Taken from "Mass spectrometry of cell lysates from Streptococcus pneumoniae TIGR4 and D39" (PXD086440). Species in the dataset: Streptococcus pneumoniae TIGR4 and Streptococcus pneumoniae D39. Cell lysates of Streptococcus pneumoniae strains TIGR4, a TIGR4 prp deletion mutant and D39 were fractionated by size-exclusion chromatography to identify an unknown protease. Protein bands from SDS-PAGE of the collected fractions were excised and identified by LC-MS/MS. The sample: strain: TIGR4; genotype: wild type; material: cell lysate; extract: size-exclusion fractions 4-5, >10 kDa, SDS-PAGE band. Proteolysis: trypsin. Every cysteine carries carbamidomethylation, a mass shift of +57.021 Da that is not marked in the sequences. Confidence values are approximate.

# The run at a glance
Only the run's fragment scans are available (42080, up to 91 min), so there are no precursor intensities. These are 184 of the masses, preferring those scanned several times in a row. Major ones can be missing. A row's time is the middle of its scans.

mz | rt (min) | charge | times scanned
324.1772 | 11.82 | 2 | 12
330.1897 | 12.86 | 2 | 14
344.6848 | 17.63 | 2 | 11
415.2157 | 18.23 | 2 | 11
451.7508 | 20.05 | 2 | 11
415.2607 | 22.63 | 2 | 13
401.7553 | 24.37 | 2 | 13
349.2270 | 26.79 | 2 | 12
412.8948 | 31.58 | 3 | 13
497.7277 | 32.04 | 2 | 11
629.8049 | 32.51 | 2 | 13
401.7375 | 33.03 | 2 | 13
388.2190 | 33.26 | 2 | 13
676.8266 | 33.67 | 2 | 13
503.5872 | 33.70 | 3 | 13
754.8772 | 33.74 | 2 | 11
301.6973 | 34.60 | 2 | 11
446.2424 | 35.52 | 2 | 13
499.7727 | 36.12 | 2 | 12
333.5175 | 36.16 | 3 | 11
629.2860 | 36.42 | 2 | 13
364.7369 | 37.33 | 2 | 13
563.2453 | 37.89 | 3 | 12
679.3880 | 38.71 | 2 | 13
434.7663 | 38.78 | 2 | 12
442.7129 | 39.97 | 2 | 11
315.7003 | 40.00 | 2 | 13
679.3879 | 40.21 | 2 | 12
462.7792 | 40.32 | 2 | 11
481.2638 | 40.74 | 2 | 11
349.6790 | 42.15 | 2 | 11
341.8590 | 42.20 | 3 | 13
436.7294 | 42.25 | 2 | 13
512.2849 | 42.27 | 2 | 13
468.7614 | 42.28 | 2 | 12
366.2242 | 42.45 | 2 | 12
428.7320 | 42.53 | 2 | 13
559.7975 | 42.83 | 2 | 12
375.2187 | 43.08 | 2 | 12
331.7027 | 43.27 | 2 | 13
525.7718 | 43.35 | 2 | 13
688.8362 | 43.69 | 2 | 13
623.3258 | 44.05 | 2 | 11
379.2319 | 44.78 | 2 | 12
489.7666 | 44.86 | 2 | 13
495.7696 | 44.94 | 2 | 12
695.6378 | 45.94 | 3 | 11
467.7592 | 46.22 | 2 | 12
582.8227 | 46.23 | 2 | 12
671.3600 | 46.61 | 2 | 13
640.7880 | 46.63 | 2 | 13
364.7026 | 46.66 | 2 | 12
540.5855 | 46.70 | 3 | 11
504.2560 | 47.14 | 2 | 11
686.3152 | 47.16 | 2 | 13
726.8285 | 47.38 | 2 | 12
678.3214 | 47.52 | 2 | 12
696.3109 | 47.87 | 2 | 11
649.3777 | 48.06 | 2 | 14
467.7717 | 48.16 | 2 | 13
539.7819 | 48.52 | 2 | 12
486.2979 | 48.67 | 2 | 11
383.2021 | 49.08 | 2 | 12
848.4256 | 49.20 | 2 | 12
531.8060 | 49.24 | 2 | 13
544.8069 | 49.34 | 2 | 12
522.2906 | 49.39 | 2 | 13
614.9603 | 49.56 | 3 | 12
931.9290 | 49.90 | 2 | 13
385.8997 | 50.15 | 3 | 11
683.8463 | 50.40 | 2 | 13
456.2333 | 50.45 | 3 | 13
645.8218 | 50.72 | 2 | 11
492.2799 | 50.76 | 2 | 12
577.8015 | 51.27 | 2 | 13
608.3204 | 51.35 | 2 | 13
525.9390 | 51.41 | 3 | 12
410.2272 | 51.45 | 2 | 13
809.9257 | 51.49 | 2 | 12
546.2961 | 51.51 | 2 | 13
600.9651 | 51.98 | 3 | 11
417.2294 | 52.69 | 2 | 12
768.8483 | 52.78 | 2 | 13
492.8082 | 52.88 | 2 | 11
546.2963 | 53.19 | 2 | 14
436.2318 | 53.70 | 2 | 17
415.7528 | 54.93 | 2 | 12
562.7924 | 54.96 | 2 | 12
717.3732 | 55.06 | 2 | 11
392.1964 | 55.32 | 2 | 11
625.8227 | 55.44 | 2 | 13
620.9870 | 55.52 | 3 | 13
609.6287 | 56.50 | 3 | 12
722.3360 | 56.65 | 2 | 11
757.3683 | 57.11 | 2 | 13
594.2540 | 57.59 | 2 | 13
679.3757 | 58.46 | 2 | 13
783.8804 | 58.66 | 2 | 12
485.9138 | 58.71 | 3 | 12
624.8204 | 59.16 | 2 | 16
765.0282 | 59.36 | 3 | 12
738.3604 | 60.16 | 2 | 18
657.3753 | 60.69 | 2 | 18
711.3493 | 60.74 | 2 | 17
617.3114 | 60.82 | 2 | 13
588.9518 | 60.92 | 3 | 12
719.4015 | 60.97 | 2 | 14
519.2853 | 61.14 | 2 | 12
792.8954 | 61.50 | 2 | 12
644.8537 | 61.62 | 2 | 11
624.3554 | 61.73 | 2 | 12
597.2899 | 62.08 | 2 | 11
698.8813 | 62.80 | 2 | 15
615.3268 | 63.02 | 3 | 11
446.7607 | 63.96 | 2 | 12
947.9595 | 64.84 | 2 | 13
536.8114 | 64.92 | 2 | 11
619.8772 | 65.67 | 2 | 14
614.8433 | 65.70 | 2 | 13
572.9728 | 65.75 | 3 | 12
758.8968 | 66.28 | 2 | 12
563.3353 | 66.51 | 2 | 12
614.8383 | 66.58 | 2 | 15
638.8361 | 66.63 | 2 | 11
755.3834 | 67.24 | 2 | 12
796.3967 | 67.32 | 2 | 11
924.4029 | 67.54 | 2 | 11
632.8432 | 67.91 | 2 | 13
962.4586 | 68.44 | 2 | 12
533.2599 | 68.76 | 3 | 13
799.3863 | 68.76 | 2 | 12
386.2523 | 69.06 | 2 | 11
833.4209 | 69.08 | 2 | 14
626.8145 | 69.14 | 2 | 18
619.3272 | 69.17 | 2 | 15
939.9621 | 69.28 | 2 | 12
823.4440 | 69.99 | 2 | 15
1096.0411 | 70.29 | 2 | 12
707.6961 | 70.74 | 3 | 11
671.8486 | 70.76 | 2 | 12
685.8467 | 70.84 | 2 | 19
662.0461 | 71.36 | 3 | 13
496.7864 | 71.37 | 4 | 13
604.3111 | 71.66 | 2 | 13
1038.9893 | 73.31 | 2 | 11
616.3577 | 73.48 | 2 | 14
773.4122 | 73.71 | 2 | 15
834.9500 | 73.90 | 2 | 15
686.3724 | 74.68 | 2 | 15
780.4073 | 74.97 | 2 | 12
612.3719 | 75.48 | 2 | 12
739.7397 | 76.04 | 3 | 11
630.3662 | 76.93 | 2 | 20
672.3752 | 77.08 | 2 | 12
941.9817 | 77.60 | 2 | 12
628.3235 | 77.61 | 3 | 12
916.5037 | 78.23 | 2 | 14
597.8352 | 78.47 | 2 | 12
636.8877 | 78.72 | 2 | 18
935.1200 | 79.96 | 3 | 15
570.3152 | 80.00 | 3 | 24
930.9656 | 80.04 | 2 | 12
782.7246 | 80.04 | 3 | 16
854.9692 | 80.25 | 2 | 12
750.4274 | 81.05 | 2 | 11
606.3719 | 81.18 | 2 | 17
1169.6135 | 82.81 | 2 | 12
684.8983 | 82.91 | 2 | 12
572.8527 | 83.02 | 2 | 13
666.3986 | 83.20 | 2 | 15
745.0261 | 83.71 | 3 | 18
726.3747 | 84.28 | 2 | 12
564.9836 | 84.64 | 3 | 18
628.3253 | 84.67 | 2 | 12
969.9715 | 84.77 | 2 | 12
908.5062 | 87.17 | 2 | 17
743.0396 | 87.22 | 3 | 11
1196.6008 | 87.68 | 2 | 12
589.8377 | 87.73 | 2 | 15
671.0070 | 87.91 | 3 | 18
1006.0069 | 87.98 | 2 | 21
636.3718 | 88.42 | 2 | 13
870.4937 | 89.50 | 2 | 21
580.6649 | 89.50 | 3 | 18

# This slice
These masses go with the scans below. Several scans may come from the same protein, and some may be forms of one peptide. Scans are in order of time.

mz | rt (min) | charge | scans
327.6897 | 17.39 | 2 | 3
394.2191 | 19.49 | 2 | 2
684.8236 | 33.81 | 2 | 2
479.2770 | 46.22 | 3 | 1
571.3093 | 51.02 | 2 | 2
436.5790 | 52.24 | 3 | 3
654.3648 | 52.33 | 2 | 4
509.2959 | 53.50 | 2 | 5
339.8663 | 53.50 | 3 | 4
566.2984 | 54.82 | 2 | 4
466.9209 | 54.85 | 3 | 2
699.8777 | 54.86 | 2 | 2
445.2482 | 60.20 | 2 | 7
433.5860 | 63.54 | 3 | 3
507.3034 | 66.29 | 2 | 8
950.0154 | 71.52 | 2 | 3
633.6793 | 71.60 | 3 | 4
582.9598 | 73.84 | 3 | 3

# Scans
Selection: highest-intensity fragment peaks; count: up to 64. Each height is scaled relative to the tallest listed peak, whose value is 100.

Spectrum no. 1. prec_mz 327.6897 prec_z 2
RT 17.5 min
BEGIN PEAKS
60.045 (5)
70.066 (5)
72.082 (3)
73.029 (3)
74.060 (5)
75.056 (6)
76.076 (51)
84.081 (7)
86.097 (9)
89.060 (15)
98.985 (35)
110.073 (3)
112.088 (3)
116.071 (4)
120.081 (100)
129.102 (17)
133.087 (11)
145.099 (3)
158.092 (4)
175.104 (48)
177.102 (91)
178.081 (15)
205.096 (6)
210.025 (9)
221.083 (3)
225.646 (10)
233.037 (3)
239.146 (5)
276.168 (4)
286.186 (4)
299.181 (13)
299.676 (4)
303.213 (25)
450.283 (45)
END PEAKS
Fragment assignments: none made
Ranking: unknown

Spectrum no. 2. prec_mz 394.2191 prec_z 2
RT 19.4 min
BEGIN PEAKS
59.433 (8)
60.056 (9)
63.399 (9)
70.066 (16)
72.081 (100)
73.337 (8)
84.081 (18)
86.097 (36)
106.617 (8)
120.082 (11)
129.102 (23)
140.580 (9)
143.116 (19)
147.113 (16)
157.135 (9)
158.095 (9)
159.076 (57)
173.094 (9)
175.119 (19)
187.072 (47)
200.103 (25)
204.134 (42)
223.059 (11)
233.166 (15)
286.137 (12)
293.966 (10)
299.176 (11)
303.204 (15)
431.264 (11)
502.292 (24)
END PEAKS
Fragment assignments: y1 (147.113); y2 (204.134); y3 (303.204); y5 (431.264); y6 (502.292); b2 (187.072); b3 (286.137); y1-H2O (129.102); a2 (159.076); int(AGA) (200.103); imm(V) (72.081); imm(K-NH3) (84.081)
Ranking:
#1 DAVAGAVGK [99%]
Protein: Ribosome maturation factor RimP (rimP, Q97S61)

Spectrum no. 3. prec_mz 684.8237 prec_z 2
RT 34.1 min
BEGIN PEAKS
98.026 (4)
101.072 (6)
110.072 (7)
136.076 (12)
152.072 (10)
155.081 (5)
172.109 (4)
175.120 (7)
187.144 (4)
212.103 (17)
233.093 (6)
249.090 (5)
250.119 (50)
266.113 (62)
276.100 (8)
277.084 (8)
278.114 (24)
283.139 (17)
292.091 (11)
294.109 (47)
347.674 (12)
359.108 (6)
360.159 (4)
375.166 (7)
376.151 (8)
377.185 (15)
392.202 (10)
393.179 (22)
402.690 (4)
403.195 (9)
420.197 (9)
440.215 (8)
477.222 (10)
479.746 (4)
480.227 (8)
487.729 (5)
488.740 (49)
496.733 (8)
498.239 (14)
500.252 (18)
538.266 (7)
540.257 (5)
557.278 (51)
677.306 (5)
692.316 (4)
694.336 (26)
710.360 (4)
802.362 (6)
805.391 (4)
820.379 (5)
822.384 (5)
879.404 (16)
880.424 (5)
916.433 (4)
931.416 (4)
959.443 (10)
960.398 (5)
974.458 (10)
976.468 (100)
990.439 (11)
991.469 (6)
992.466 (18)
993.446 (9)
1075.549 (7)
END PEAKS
Fragment assignments: none made
Ranking: unknown

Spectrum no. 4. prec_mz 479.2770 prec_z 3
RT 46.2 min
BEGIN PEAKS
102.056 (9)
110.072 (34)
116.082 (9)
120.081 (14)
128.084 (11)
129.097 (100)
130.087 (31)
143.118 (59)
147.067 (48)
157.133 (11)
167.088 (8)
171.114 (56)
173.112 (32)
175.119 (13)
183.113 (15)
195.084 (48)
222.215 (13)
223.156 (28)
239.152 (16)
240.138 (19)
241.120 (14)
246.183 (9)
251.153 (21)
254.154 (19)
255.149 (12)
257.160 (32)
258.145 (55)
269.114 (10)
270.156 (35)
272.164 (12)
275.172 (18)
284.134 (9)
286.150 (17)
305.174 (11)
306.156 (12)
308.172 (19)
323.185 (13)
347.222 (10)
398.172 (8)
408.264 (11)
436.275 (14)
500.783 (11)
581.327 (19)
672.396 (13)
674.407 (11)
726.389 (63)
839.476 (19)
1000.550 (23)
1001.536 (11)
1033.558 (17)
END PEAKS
Fragment assignments: y2 (275.172); y8 (1000.550); y8++ (500.783); b3 (323.185); b4 (436.275); b10++ (581.327); y1-NH3 (130.087); y2-H2O (257.160); y2-NH3 (258.145); b3-H2O (305.174); b3-NH3 (306.156); b6-NH3 (672.396); int(GHL) (308.172); imm(H) (110.072); imm(F) (120.081)
Ranking:
#1 KGHLPRPIFDQK [90%]
Protein: Trigger factor (tig, Q04M73)

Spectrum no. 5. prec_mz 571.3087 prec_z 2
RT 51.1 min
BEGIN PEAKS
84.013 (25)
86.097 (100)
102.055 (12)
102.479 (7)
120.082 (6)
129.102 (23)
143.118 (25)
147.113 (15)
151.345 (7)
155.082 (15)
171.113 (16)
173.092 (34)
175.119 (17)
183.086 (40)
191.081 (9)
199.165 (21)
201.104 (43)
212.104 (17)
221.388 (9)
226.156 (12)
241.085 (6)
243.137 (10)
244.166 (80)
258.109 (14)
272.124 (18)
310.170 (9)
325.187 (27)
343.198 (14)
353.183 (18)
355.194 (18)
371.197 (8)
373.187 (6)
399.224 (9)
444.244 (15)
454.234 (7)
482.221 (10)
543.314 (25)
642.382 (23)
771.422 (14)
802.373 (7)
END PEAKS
Fragment assignments: y1 (147.113); y2 (244.166); y4 (444.244); y5 (543.314); y6 (642.382); y7 (771.422); b3 (258.109); b4 (371.197); y1-H2O (129.102); y2-H2O (226.156); b4-H2O (353.183); b5-H2O (482.221); a1 (102.055); a2 (173.092); a4 (343.198); int(GL-CO) (143.118); int(GL) (171.113); int(GLEV) (399.224); imm(L/I) (86.097)
Ranking:
#1 EAGLEVVAQ(+0.98)PK [98%]
Protein: Trigger factor (tig, Q04M73)

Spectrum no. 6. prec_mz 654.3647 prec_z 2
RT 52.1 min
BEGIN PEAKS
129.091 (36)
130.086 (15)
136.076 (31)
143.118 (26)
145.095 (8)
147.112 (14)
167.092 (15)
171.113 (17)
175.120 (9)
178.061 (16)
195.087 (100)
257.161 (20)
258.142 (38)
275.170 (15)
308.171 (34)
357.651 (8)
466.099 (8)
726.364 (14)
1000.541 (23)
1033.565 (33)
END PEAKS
Fragment assignments: y1 (147.112); y2 (275.170); b2 (195.087); b3 (308.171); y1-NH3 (130.086); y2-H2O (257.161); y2-NH3 (258.142); a2 (167.092)
Ranking:
#1 GHLPRPIFDQK [90%]
Protein: Trigger factor (tig, Q04M73)

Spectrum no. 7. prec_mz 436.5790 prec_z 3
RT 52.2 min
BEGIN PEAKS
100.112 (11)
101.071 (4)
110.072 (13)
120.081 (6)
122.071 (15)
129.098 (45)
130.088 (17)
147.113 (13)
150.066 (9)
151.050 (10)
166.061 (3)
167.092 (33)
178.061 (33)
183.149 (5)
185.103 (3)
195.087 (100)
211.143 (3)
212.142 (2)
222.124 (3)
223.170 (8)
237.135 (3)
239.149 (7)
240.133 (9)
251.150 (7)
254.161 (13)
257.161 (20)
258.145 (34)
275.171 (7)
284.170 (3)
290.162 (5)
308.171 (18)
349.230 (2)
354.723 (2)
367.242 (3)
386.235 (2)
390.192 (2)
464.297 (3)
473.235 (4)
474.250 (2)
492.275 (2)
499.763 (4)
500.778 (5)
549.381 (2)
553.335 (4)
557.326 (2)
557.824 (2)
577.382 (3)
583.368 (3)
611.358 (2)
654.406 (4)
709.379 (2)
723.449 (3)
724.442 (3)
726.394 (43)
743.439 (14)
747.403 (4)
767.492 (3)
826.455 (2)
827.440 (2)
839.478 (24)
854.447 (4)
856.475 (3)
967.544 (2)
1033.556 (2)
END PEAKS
Same neutral mass as scan 6, at another charge and at about the same time. Recurring here: scan 6's b2, b3, y1 and y2.
Fragment assignments: y1 (147.113); y2 (275.171); y6 (747.403); y8++ (500.778); y9++ (557.326); b2 (195.087); b3 (308.171); b7++ (386.235); b9 (1033.556); y1-NH3 (130.088); y2-H2O (257.161); y2-NH3 (258.145); b3-H2O (290.162); a2 (167.092); int(LP-CO) (183.149); int(LP) (211.143); int(HL) (251.150); int(PR) (254.161); int(LPR) (367.242); int(LPRP) (464.297); int(PIFD) (473.235); int(PRPIFD) (726.394); imm(Q) (101.071); imm(H) (110.072); imm(F) (120.081); y9++ 13C (557.824)
Ranking:
#1 GHLPRPIFDQK [99%]
Protein: Trigger factor (tig, Q04M73)

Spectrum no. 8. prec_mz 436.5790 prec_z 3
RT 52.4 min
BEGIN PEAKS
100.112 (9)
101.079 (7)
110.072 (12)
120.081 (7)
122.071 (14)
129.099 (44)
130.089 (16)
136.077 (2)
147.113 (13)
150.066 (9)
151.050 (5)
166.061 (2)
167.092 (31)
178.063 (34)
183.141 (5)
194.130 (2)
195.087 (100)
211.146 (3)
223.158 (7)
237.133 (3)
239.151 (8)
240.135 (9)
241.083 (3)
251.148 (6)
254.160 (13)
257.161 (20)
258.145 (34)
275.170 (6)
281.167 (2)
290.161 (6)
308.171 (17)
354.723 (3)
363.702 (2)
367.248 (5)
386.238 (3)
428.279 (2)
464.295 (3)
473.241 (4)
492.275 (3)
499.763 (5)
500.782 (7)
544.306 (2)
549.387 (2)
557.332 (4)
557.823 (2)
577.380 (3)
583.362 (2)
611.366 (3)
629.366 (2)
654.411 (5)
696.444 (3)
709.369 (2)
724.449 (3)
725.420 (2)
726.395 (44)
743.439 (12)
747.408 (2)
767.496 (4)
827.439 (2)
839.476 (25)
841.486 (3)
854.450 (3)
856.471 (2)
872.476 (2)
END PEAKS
Same precursor as scan 7 and at about the same time. Recurring here: that scan's b2, b3, b7++, y1, y2, y6, y8++ and y9++.
Fragment assignments: y1 (147.113); y2 (275.170); y6 (747.408); y8++ (500.782); y9++ (557.332); b2 (195.087); b3 (308.171); b5++ (281.167); b7++ (386.238); y2-H2O (257.161); y2-NH3 (258.145); y8-NH3++ (492.275); b3-H2O (290.161); b5-NH3 (544.306); a2 (167.092); int(LP) (211.146); int(PR) (254.160); int(LPR) (367.248); int(LPRP) (464.295); int(PIFD) (473.241); int(PRPIF) (611.366); int(PRPIFD) (726.395); imm(H) (110.072); imm(F) (120.081)
Ranking:
#1 GHLPRPIFDQK [99%]
Protein: Trigger factor (tig, Q04M73)

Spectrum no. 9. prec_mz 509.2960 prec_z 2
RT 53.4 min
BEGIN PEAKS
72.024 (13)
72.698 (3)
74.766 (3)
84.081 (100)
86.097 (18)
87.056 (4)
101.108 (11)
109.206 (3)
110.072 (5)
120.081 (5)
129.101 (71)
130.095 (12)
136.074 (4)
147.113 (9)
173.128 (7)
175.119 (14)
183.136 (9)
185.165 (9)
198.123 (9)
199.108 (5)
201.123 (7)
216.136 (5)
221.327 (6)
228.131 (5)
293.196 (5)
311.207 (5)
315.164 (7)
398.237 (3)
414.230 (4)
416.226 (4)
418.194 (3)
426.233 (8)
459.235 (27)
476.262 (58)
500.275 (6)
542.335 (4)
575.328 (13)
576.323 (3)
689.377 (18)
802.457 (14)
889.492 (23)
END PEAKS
Fragment assignments: y1 (175.119); y4 (476.262); y5 (575.328); y6 (689.377); y7 (802.457); y8 (889.492); b2 (216.136); b5 (542.335); y4-NH3 (459.235); b2-H2O (198.123); b2-NH3 (199.108); b3-H2O (311.207); b4-NH3 (426.233); a1 (101.108); int(SL-CO) (173.128); int(SL) (201.123); imm(K-NH3) (84.081); imm(L/I) (86.097); imm(N) (87.056); imm(F) (120.081)
Ranking:
#1 KSLNVPGFR [99%]
Protein: Trigger factor (tig, Q04M73)

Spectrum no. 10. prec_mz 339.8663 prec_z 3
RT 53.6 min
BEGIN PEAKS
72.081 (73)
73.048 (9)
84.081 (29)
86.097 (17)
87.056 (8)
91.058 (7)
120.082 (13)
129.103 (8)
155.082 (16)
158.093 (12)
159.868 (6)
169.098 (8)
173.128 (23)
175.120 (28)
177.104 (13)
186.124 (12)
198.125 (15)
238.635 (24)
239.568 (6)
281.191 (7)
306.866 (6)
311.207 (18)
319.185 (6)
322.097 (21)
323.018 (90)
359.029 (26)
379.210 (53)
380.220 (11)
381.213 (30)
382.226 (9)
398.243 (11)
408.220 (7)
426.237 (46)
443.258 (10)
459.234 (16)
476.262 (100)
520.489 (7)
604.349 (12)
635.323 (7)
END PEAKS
Fragment assignments: y1 (175.120); y3 (379.210); y4 (476.262); y4++ (238.635); b4 (443.258); y1-NH3 (158.093); y4-NH3 (459.234); b2-H2O (198.125); b3-H2O (311.207); b4-NH3 (426.237); int(PG) (155.082); imm(V) (72.081); imm(K-NH3) (84.081); imm(L/I) (86.097); imm(N) (87.056); imm(F) (120.082)
Ranking:
#1 KSLNVPGFR [99%]
Protein: Trigger factor (tig, Q04M73)

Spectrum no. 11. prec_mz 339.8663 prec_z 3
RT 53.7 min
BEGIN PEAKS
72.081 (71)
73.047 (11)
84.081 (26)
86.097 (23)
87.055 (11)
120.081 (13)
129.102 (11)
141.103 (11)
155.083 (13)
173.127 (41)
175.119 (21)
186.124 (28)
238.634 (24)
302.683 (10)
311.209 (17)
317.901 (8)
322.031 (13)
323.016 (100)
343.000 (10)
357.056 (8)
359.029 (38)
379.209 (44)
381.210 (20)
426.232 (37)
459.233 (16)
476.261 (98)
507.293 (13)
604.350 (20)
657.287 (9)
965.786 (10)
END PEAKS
The same precursor as scan 10 and at about the same time. Recurring here: scan 10's y1, y3, y4 and y4++.
Fragment assignments: y1 (175.119); y3 (379.209); y4 (476.261); y4++ (238.634); y4-NH3 (459.233); b3-H2O (311.209); b4-NH3 (426.232); int(PG) (155.083); imm(V) (72.081); imm(K-NH3) (84.081); imm(L/I) (86.097); imm(N) (87.055); imm(F) (120.081)
Ranking:
#1 KSLNVPGFR [90%]
Protein: Trigger factor (tig, Q04M73)

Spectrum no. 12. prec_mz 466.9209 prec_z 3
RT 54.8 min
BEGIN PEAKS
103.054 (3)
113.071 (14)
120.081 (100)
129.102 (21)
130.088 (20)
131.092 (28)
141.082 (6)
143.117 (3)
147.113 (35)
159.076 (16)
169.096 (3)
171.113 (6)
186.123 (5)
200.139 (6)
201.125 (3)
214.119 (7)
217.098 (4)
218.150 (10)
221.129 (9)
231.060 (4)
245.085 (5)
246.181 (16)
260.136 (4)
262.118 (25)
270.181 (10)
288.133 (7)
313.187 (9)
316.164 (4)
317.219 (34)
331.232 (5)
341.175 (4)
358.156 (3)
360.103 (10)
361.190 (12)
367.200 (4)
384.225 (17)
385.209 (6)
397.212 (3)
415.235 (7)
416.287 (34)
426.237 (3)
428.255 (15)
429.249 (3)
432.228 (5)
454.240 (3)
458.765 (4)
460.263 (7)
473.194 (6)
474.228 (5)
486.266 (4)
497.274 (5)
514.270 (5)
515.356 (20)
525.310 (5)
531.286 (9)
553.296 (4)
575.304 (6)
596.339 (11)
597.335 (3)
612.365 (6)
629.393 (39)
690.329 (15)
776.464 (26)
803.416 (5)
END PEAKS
Fragment assignments: y1 (147.113); y2 (218.150); y3 (331.232); y5 (575.304); y6 (690.329); y7 (803.416); b2 (200.139); b4 (428.255); b5 (525.310); b6 (596.339); y1-H2O (129.102); y1-NH3 (130.088); y2-NH3 (201.125)
Ranking:
#1 AKEVPALDDELAK [99%]
Protein: Trigger factor (tig, Q04M73)
Likely interfering peptide: GTFNVVAVK (2+), giving b2 (159.076); y2 (246.181); y3 (317.219); y4 (416.287); y5 (515.356); y7 (776.464)

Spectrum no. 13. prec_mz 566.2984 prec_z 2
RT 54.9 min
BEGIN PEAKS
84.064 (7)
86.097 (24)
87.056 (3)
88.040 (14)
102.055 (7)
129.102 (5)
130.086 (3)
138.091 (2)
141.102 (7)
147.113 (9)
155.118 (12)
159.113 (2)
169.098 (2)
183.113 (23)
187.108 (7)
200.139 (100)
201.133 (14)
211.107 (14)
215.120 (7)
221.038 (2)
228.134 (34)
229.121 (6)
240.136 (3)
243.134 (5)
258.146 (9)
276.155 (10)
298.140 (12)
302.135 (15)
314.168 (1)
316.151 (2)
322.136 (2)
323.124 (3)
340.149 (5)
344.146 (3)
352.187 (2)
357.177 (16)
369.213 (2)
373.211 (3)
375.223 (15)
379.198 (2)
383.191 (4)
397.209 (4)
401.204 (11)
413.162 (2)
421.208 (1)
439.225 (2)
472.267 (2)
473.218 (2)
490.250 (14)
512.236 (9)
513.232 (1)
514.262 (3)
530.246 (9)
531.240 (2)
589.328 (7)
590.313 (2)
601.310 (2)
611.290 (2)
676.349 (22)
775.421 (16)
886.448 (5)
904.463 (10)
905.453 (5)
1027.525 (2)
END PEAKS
Fragment assignments: y1 (147.113); y2 (276.155); y3 (375.223); y4 (490.250); y6 (676.349); y7 (775.421); y8 (904.463); b2 (228.134); b3 (357.177); y1-H2O (129.102); y1-NH3 (130.086); y2-H2O (258.146); y8-H2O (886.448); b2-NH3 (211.107); b3-NH3 (340.149); a1 (87.056); a2 (200.139); int(VS-CO) (159.113); int(VS-H2O) (169.098); int(VS) (187.108); int(LE) (243.134); int(EVS-H2O) (298.140); int(SVD) (302.135); int(VDV) (314.168); int(EVS) (316.151); int(DVE) (344.146); int(VSVD) (401.204); imm(L/I) (86.097); imm(D) (88.040); imm(E) (102.055)
Ranking:
#1 NLEVSVDVEK [99%]
Protein: Trigger factor (tig, Q04M73)

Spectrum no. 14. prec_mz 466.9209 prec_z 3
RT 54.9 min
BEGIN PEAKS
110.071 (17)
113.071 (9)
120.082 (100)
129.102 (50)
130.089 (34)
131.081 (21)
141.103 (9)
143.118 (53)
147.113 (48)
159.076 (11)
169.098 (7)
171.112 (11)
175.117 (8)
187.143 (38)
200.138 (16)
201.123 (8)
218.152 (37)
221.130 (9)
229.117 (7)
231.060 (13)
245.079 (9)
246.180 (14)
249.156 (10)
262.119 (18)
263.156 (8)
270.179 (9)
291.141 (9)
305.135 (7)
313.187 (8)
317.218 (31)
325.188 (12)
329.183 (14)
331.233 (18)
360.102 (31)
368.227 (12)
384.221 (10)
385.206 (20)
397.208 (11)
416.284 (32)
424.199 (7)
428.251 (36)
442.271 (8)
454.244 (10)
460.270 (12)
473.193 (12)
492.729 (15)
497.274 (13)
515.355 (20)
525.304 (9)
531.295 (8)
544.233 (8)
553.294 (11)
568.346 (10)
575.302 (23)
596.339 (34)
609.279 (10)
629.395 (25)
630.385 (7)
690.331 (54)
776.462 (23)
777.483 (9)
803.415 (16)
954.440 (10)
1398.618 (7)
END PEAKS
Same precursor as scan 12 and at about the same time. Shared peaks include that scan's b5, b6, y1, y2, y3, y5, y6 and y7.
Fragment assignments: y1 (147.113); y2 (218.152); y3 (331.233); y4 (460.270); y5 (575.302); y6 (690.331); y7 (803.415); b2 (200.138); b3 (329.183); b4 (428.251); b5 (525.304); b5++ (263.156); b6 (596.339); y1-H2O (129.102); y2-NH3 (201.123); y4-H2O (442.271); a6 (568.346); int(DDE) (360.102); int(EVPA) (397.208)
Ranking:
#1 AKEVPALDDELAK [99%]
Protein: Trigger factor (tig, Q04M73)
Likely interfering peptide: GTFNVVAVK (2+), giving b2 (159.076); y2 (246.180); y3 (317.218); y4 (416.284); y5 (515.355); y6 (629.395); y7 (776.462)

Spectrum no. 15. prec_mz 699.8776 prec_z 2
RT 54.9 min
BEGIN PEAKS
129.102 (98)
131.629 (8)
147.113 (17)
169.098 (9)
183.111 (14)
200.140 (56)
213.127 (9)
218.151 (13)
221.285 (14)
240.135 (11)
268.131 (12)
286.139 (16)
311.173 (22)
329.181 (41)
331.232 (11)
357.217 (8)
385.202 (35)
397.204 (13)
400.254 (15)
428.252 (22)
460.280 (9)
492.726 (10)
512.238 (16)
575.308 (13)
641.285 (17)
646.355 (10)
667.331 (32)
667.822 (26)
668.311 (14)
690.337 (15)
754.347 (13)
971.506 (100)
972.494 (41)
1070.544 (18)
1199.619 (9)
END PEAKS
Same neutral mass as scan 12, in a different charge state and at about the same time. Shared peaks include that scan's b2, b4, y1, y2, y3, y5 and y6.
Fragment assignments: y1 (147.113); y2 (218.151); y3 (331.232); y4 (460.280); y5 (575.308); y6 (690.337); y9 (971.506); y11 (1199.619); b2 (200.140); b3 (329.181); b4 (428.252); y1-H2O (129.102); b2-NH3 (183.111); b3-H2O (311.173); a4 (400.254); int(PA) (169.098); int(KEV) (357.217); int(PALDD) (512.238)
Ranking:
#1 AKEVPALDDELAK [99%]
Protein: Trigger factor (tig, Q04M73)

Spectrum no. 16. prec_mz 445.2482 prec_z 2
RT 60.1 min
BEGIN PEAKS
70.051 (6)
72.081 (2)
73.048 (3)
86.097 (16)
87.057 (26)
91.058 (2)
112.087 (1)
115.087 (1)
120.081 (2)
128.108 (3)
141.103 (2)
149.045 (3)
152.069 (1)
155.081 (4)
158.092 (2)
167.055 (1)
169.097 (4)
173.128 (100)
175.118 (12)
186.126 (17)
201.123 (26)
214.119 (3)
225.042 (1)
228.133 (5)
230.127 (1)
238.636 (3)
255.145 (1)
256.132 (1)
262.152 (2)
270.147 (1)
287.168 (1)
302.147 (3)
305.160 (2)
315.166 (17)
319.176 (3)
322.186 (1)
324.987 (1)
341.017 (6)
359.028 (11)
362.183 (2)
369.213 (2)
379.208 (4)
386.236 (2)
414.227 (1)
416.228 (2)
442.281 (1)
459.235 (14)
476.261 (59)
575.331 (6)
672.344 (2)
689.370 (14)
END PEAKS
Relative to scan 10, the neutral mass is about 128.10 Da lighter. Recurring here: scan 10's y1, y3, y4 and y4++. Moved by the same mass: that scan's b4 to 315.166 (b3 here).
Fragment assignments: y1 (175.118); y2 (322.186); y3 (379.208); y4 (476.261); y4++ (238.636); y5 (575.331); y6 (689.370); b2 (201.123); b3 (315.166); b4 (414.227); y1-NH3 (158.092); y2-NH3 (305.160); y3-NH3 (362.183); y4-NH3 (459.235); y6-NH3 (672.344); a2 (173.128); a3 (287.168); a4 (386.236); int(PG) (155.081); int(NV) (214.119); int(LN) (228.133); imm(V) (72.081); imm(L/I) (86.097); imm(R-NH3) (112.087); imm(F) (120.081)
Ranking:
#1 SLNVPGFR [99%]
Protein: Trigger factor (tig, Q04M73)

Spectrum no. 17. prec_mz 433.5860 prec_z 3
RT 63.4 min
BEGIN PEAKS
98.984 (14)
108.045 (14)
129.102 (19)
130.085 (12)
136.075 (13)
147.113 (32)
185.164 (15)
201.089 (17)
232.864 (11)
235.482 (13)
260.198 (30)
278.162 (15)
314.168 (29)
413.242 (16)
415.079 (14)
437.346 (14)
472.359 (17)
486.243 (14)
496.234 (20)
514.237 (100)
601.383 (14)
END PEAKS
Fragment assignments: y1 (147.113); y2 (260.198); y5 (601.383); b4 (514.237); b5++ (314.168); y1-H2O (129.102); y1-NH3 (130.085); b4-H2O (496.234); a4 (486.243); int(AE) (201.089); int(AELV) (413.242)
Ranking:
#1 ERNNLAELVIK [99%]
Protein: Trigger factor (tig, Q04M73)

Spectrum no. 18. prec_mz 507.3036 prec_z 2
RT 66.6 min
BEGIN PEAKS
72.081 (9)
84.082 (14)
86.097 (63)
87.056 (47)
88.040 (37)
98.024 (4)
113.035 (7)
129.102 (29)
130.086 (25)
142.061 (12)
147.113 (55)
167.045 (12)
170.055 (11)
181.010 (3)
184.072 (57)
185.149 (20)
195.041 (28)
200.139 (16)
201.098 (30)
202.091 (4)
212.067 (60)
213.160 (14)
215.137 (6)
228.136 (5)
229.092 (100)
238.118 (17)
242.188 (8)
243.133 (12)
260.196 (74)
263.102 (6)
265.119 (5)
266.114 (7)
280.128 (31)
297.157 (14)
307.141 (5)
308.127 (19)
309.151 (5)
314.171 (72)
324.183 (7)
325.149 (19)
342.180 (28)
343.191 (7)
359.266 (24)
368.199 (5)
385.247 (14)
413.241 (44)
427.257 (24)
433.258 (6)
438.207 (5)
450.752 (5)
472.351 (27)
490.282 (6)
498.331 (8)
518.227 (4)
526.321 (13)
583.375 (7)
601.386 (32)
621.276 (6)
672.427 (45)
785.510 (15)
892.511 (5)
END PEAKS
Relative to scan 17, the neutral mass is about 285.14 Da lighter. Recurring here: scan 17's y1, y2 and y5. Moved by the same mass: that scan's b4 to 229.092 (b2 here).
Fragment assignments: y1 (147.113); y2 (260.196); y3 (359.266); y4 (472.351); y5 (601.386); y6 (672.427); y7 (785.510); b2 (229.092); b3 (342.180); y1-H2O (129.102); y1-NH3 (130.086); y2-H2O (242.188); y5-H2O (583.375); b2-NH3 (212.067); b3-NH3 (325.149); a1 (87.056); a2 (201.098); int(NL-CO) (200.139); int(LV) (213.160); int(EL-CO) (215.137); int(NL) (228.136); int(EL) (243.133); int(LAE) (314.171); int(AELV) (413.241); int(LAEL) (427.257); imm(V) (72.081); imm(K-NH3) (84.082); imm(L/I) (86.097)
Ranking:
#1 NNLAELVIK [99%]
Protein: Trigger factor (tig, Q04M73)

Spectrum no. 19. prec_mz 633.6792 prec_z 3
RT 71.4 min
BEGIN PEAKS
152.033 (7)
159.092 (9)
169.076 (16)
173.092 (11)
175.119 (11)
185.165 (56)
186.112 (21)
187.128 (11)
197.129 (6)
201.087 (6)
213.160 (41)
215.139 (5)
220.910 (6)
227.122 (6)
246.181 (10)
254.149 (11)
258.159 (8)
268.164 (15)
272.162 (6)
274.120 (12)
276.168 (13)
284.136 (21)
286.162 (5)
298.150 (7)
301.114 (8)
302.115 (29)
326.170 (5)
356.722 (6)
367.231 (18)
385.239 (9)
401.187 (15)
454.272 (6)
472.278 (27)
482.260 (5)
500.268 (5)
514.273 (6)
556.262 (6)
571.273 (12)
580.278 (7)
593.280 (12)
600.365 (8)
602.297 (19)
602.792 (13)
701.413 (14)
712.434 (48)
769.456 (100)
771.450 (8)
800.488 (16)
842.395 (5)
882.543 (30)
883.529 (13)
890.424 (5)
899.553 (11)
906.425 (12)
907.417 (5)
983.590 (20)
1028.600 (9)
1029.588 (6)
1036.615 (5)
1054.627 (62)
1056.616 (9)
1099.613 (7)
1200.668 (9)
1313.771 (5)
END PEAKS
Fragment assignments: y2 (246.181); y4 (472.278); y5 (600.365); y6 (701.413); y7 (800.488); y8 (899.553); y9 (1028.600); y11 (1200.668); y12 (1313.771); b3 (301.114); y4-H2O (454.272); y8-NH3 (882.543); imm(W) (159.092)
Ranking:
#1 GQDWVITAEVVTKPEVK [99%]
Protein: Trigger factor (tig, Q04M73)

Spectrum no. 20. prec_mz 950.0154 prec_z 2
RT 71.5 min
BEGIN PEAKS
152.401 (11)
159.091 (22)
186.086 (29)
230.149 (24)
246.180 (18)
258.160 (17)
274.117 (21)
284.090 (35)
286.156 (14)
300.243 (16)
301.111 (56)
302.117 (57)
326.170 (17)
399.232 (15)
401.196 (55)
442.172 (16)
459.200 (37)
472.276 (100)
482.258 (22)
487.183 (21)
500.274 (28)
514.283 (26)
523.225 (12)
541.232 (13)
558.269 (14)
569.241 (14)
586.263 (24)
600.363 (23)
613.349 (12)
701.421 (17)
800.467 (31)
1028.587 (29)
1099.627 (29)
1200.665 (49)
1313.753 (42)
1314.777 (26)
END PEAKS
Same neutral mass as scan 19, at another charge and at about the same time. The peaks in common include that scan's b3, y2, y4, y5, y6, y9, y11 and y12.
Fragment assignments: y2 (246.180); y4 (472.276); y5 (600.363); y6 (701.421); y7 (800.467); y9 (1028.587); y10 (1099.627); y11 (1200.665); y12 (1313.753); b2 (186.086); b3 (301.111); b4 (487.183); b5 (586.263); b3-NH3 (284.090); b5-NH3 (569.241); int(TK) (230.149); int(PEV) (326.170); imm(W) (159.091)
Ranking:
#1 GQDWVITAEVVTKPEVK [99%]
Protein: Trigger factor (tig, Q04M73)

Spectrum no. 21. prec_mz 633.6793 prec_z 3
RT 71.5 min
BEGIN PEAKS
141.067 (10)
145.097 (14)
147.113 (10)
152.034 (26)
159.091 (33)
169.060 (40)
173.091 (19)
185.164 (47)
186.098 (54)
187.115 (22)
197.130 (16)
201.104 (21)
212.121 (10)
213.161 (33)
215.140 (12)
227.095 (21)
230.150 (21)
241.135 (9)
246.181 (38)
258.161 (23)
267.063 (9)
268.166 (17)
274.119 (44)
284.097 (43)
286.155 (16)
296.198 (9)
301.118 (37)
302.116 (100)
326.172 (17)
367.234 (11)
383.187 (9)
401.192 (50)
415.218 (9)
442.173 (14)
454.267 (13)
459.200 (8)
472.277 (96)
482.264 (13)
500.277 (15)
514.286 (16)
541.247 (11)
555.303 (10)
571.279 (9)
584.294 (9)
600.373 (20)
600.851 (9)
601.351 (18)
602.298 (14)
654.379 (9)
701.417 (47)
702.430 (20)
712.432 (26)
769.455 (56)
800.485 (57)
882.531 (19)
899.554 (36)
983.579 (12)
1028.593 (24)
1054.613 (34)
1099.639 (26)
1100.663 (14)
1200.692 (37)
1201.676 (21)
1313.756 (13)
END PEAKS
Same neutral mass as scan 20, in a different charge state and at about the same time. Recurring here: that scan's y2, y4, y5, y6, y7, y9, y10 and y12.
Fragment assignments: y1 (147.113); y2 (246.181); y4 (472.277); y5 (600.373); y6 (701.417); y7 (800.485); y8 (899.554); y9 (1028.593); y10 (1099.639); y11 (1200.692); y11++ (600.851); y12 (1313.756); b3 (301.118); y4-H2O (454.267); y8-NH3 (882.531); b2-NH3 (169.060); int(PEV) (326.172); int(ITAE) (415.218); imm(W) (159.091)
Ranking:
#1 GQDWVITAEVVTKPEVK [99%]
Protein: Trigger factor (tig, Q04M73)

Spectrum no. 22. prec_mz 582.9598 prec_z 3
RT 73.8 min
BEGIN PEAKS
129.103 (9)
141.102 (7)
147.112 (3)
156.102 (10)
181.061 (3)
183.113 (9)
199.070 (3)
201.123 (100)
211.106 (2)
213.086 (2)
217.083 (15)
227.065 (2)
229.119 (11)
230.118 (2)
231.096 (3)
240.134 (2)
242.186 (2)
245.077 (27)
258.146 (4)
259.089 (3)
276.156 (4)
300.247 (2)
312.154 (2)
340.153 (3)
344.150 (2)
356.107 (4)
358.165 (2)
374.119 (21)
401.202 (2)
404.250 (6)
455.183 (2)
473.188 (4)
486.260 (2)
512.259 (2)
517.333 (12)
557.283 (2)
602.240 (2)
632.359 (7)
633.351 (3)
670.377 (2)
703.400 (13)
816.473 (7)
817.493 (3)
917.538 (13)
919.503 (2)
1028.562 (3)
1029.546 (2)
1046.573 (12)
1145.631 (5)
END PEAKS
Fragment assignments: y1 (147.112); y2 (276.156); y3 (404.250); y4 (517.333); y5 (632.359); y6 (703.400); y7 (816.473); y8 (917.538); y9 (1046.573); y10 (1145.631); b2 (229.119); b3 (344.150); b4 (473.188); b5 (602.240); y1-H2O (129.103); y2-H2O (258.146); y9-H2O (1028.562); y9-NH3 (1029.546); b2-H2O (211.106); b4-H2O (455.183); a2 (201.123); int(ET-H2O) (213.086); int(DE-CO) (217.083); int(DE-H2O) (227.065); int(ET) (231.096); int(LK) (242.186); int(DE) (245.077); int(DEE-H2O) (356.107); int(DEE) (374.119); int(TLAD) (401.202); int(DLKE) (486.260)
Ranking:
#1 DIDEEVETLADLKEK [99%]
Protein: Trigger factor (tig, Q04M73)

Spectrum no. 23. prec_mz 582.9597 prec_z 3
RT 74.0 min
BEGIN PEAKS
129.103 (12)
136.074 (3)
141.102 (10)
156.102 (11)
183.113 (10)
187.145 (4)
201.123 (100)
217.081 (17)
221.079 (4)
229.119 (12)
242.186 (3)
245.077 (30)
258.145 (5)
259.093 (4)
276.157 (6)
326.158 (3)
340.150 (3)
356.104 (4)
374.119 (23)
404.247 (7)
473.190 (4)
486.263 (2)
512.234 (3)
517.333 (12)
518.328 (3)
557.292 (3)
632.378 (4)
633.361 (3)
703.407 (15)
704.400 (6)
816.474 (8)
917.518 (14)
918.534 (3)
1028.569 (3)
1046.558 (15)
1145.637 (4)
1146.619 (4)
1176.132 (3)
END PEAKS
Same precursor as scan 22 and at about the same time. Recurring here: that scan's y2, y3, y4, y6, y7, y8, y9 and y10.
Fragment assignments: y2 (276.157); y3 (404.247); y4 (517.333); y6 (703.407); y7 (816.474); y8 (917.518); y9 (1046.558); y10 (1145.637); b2 (229.119); b4 (473.190); y1-H2O (129.103); y2-H2O (258.145); y9-H2O (1028.569); a2 (201.123); int(DE-CO) (217.081); int(LK) (242.186); int(DE) (245.077); int(EE) (259.093); int(DEE) (374.119)
Ranking:
#1 DIDEEVETLADLKEK [99%]
Protein: Trigger factor (tig, Q04M73)

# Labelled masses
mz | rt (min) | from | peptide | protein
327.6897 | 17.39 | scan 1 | unlabelled | -
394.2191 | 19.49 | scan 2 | DAVAGAVGK | rimP
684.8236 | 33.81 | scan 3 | unlabelled | -
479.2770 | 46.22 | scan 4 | KGHLPRPIFDQK | tig
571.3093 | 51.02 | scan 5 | EAGLEVVAQ(+0.98)PK | tig
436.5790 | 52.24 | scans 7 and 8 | GHLPRPIFDQK | tig
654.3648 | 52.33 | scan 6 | GHLPRPIFDQK | tig
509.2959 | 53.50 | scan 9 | KSLNVPGFR | tig
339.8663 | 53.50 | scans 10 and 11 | KSLNVPGFR | tig
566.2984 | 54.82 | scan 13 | NLEVSVDVEK | tig
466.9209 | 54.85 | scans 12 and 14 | AKEVPALDDELAK | tig
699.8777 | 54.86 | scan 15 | AKEVPALDDELAK | tig
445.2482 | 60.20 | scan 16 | SLNVPGFR | tig
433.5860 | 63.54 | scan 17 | ERNNLAELVIK | tig
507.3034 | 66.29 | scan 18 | NNLAELVIK | tig
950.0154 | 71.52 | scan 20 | GQDWVITAEVVTKPEVK | tig
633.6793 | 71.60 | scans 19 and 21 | GQDWVITAEVVTKPEVK | tig
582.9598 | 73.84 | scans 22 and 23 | DIDEEVETLADLKEK | tig

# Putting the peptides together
- Scans 4, 5, 6, 7, 8, 9, 10, 11, 12, 13, 14, 15, 16, 17, 18, 19, 20, 21, 22 and 23: 11 peptides of Trigger factor (tig, Q04M73). These scans cover residues 37-57, 82-92, 101-117, 123-132, 146-156 and 244-271 of its 427 residues.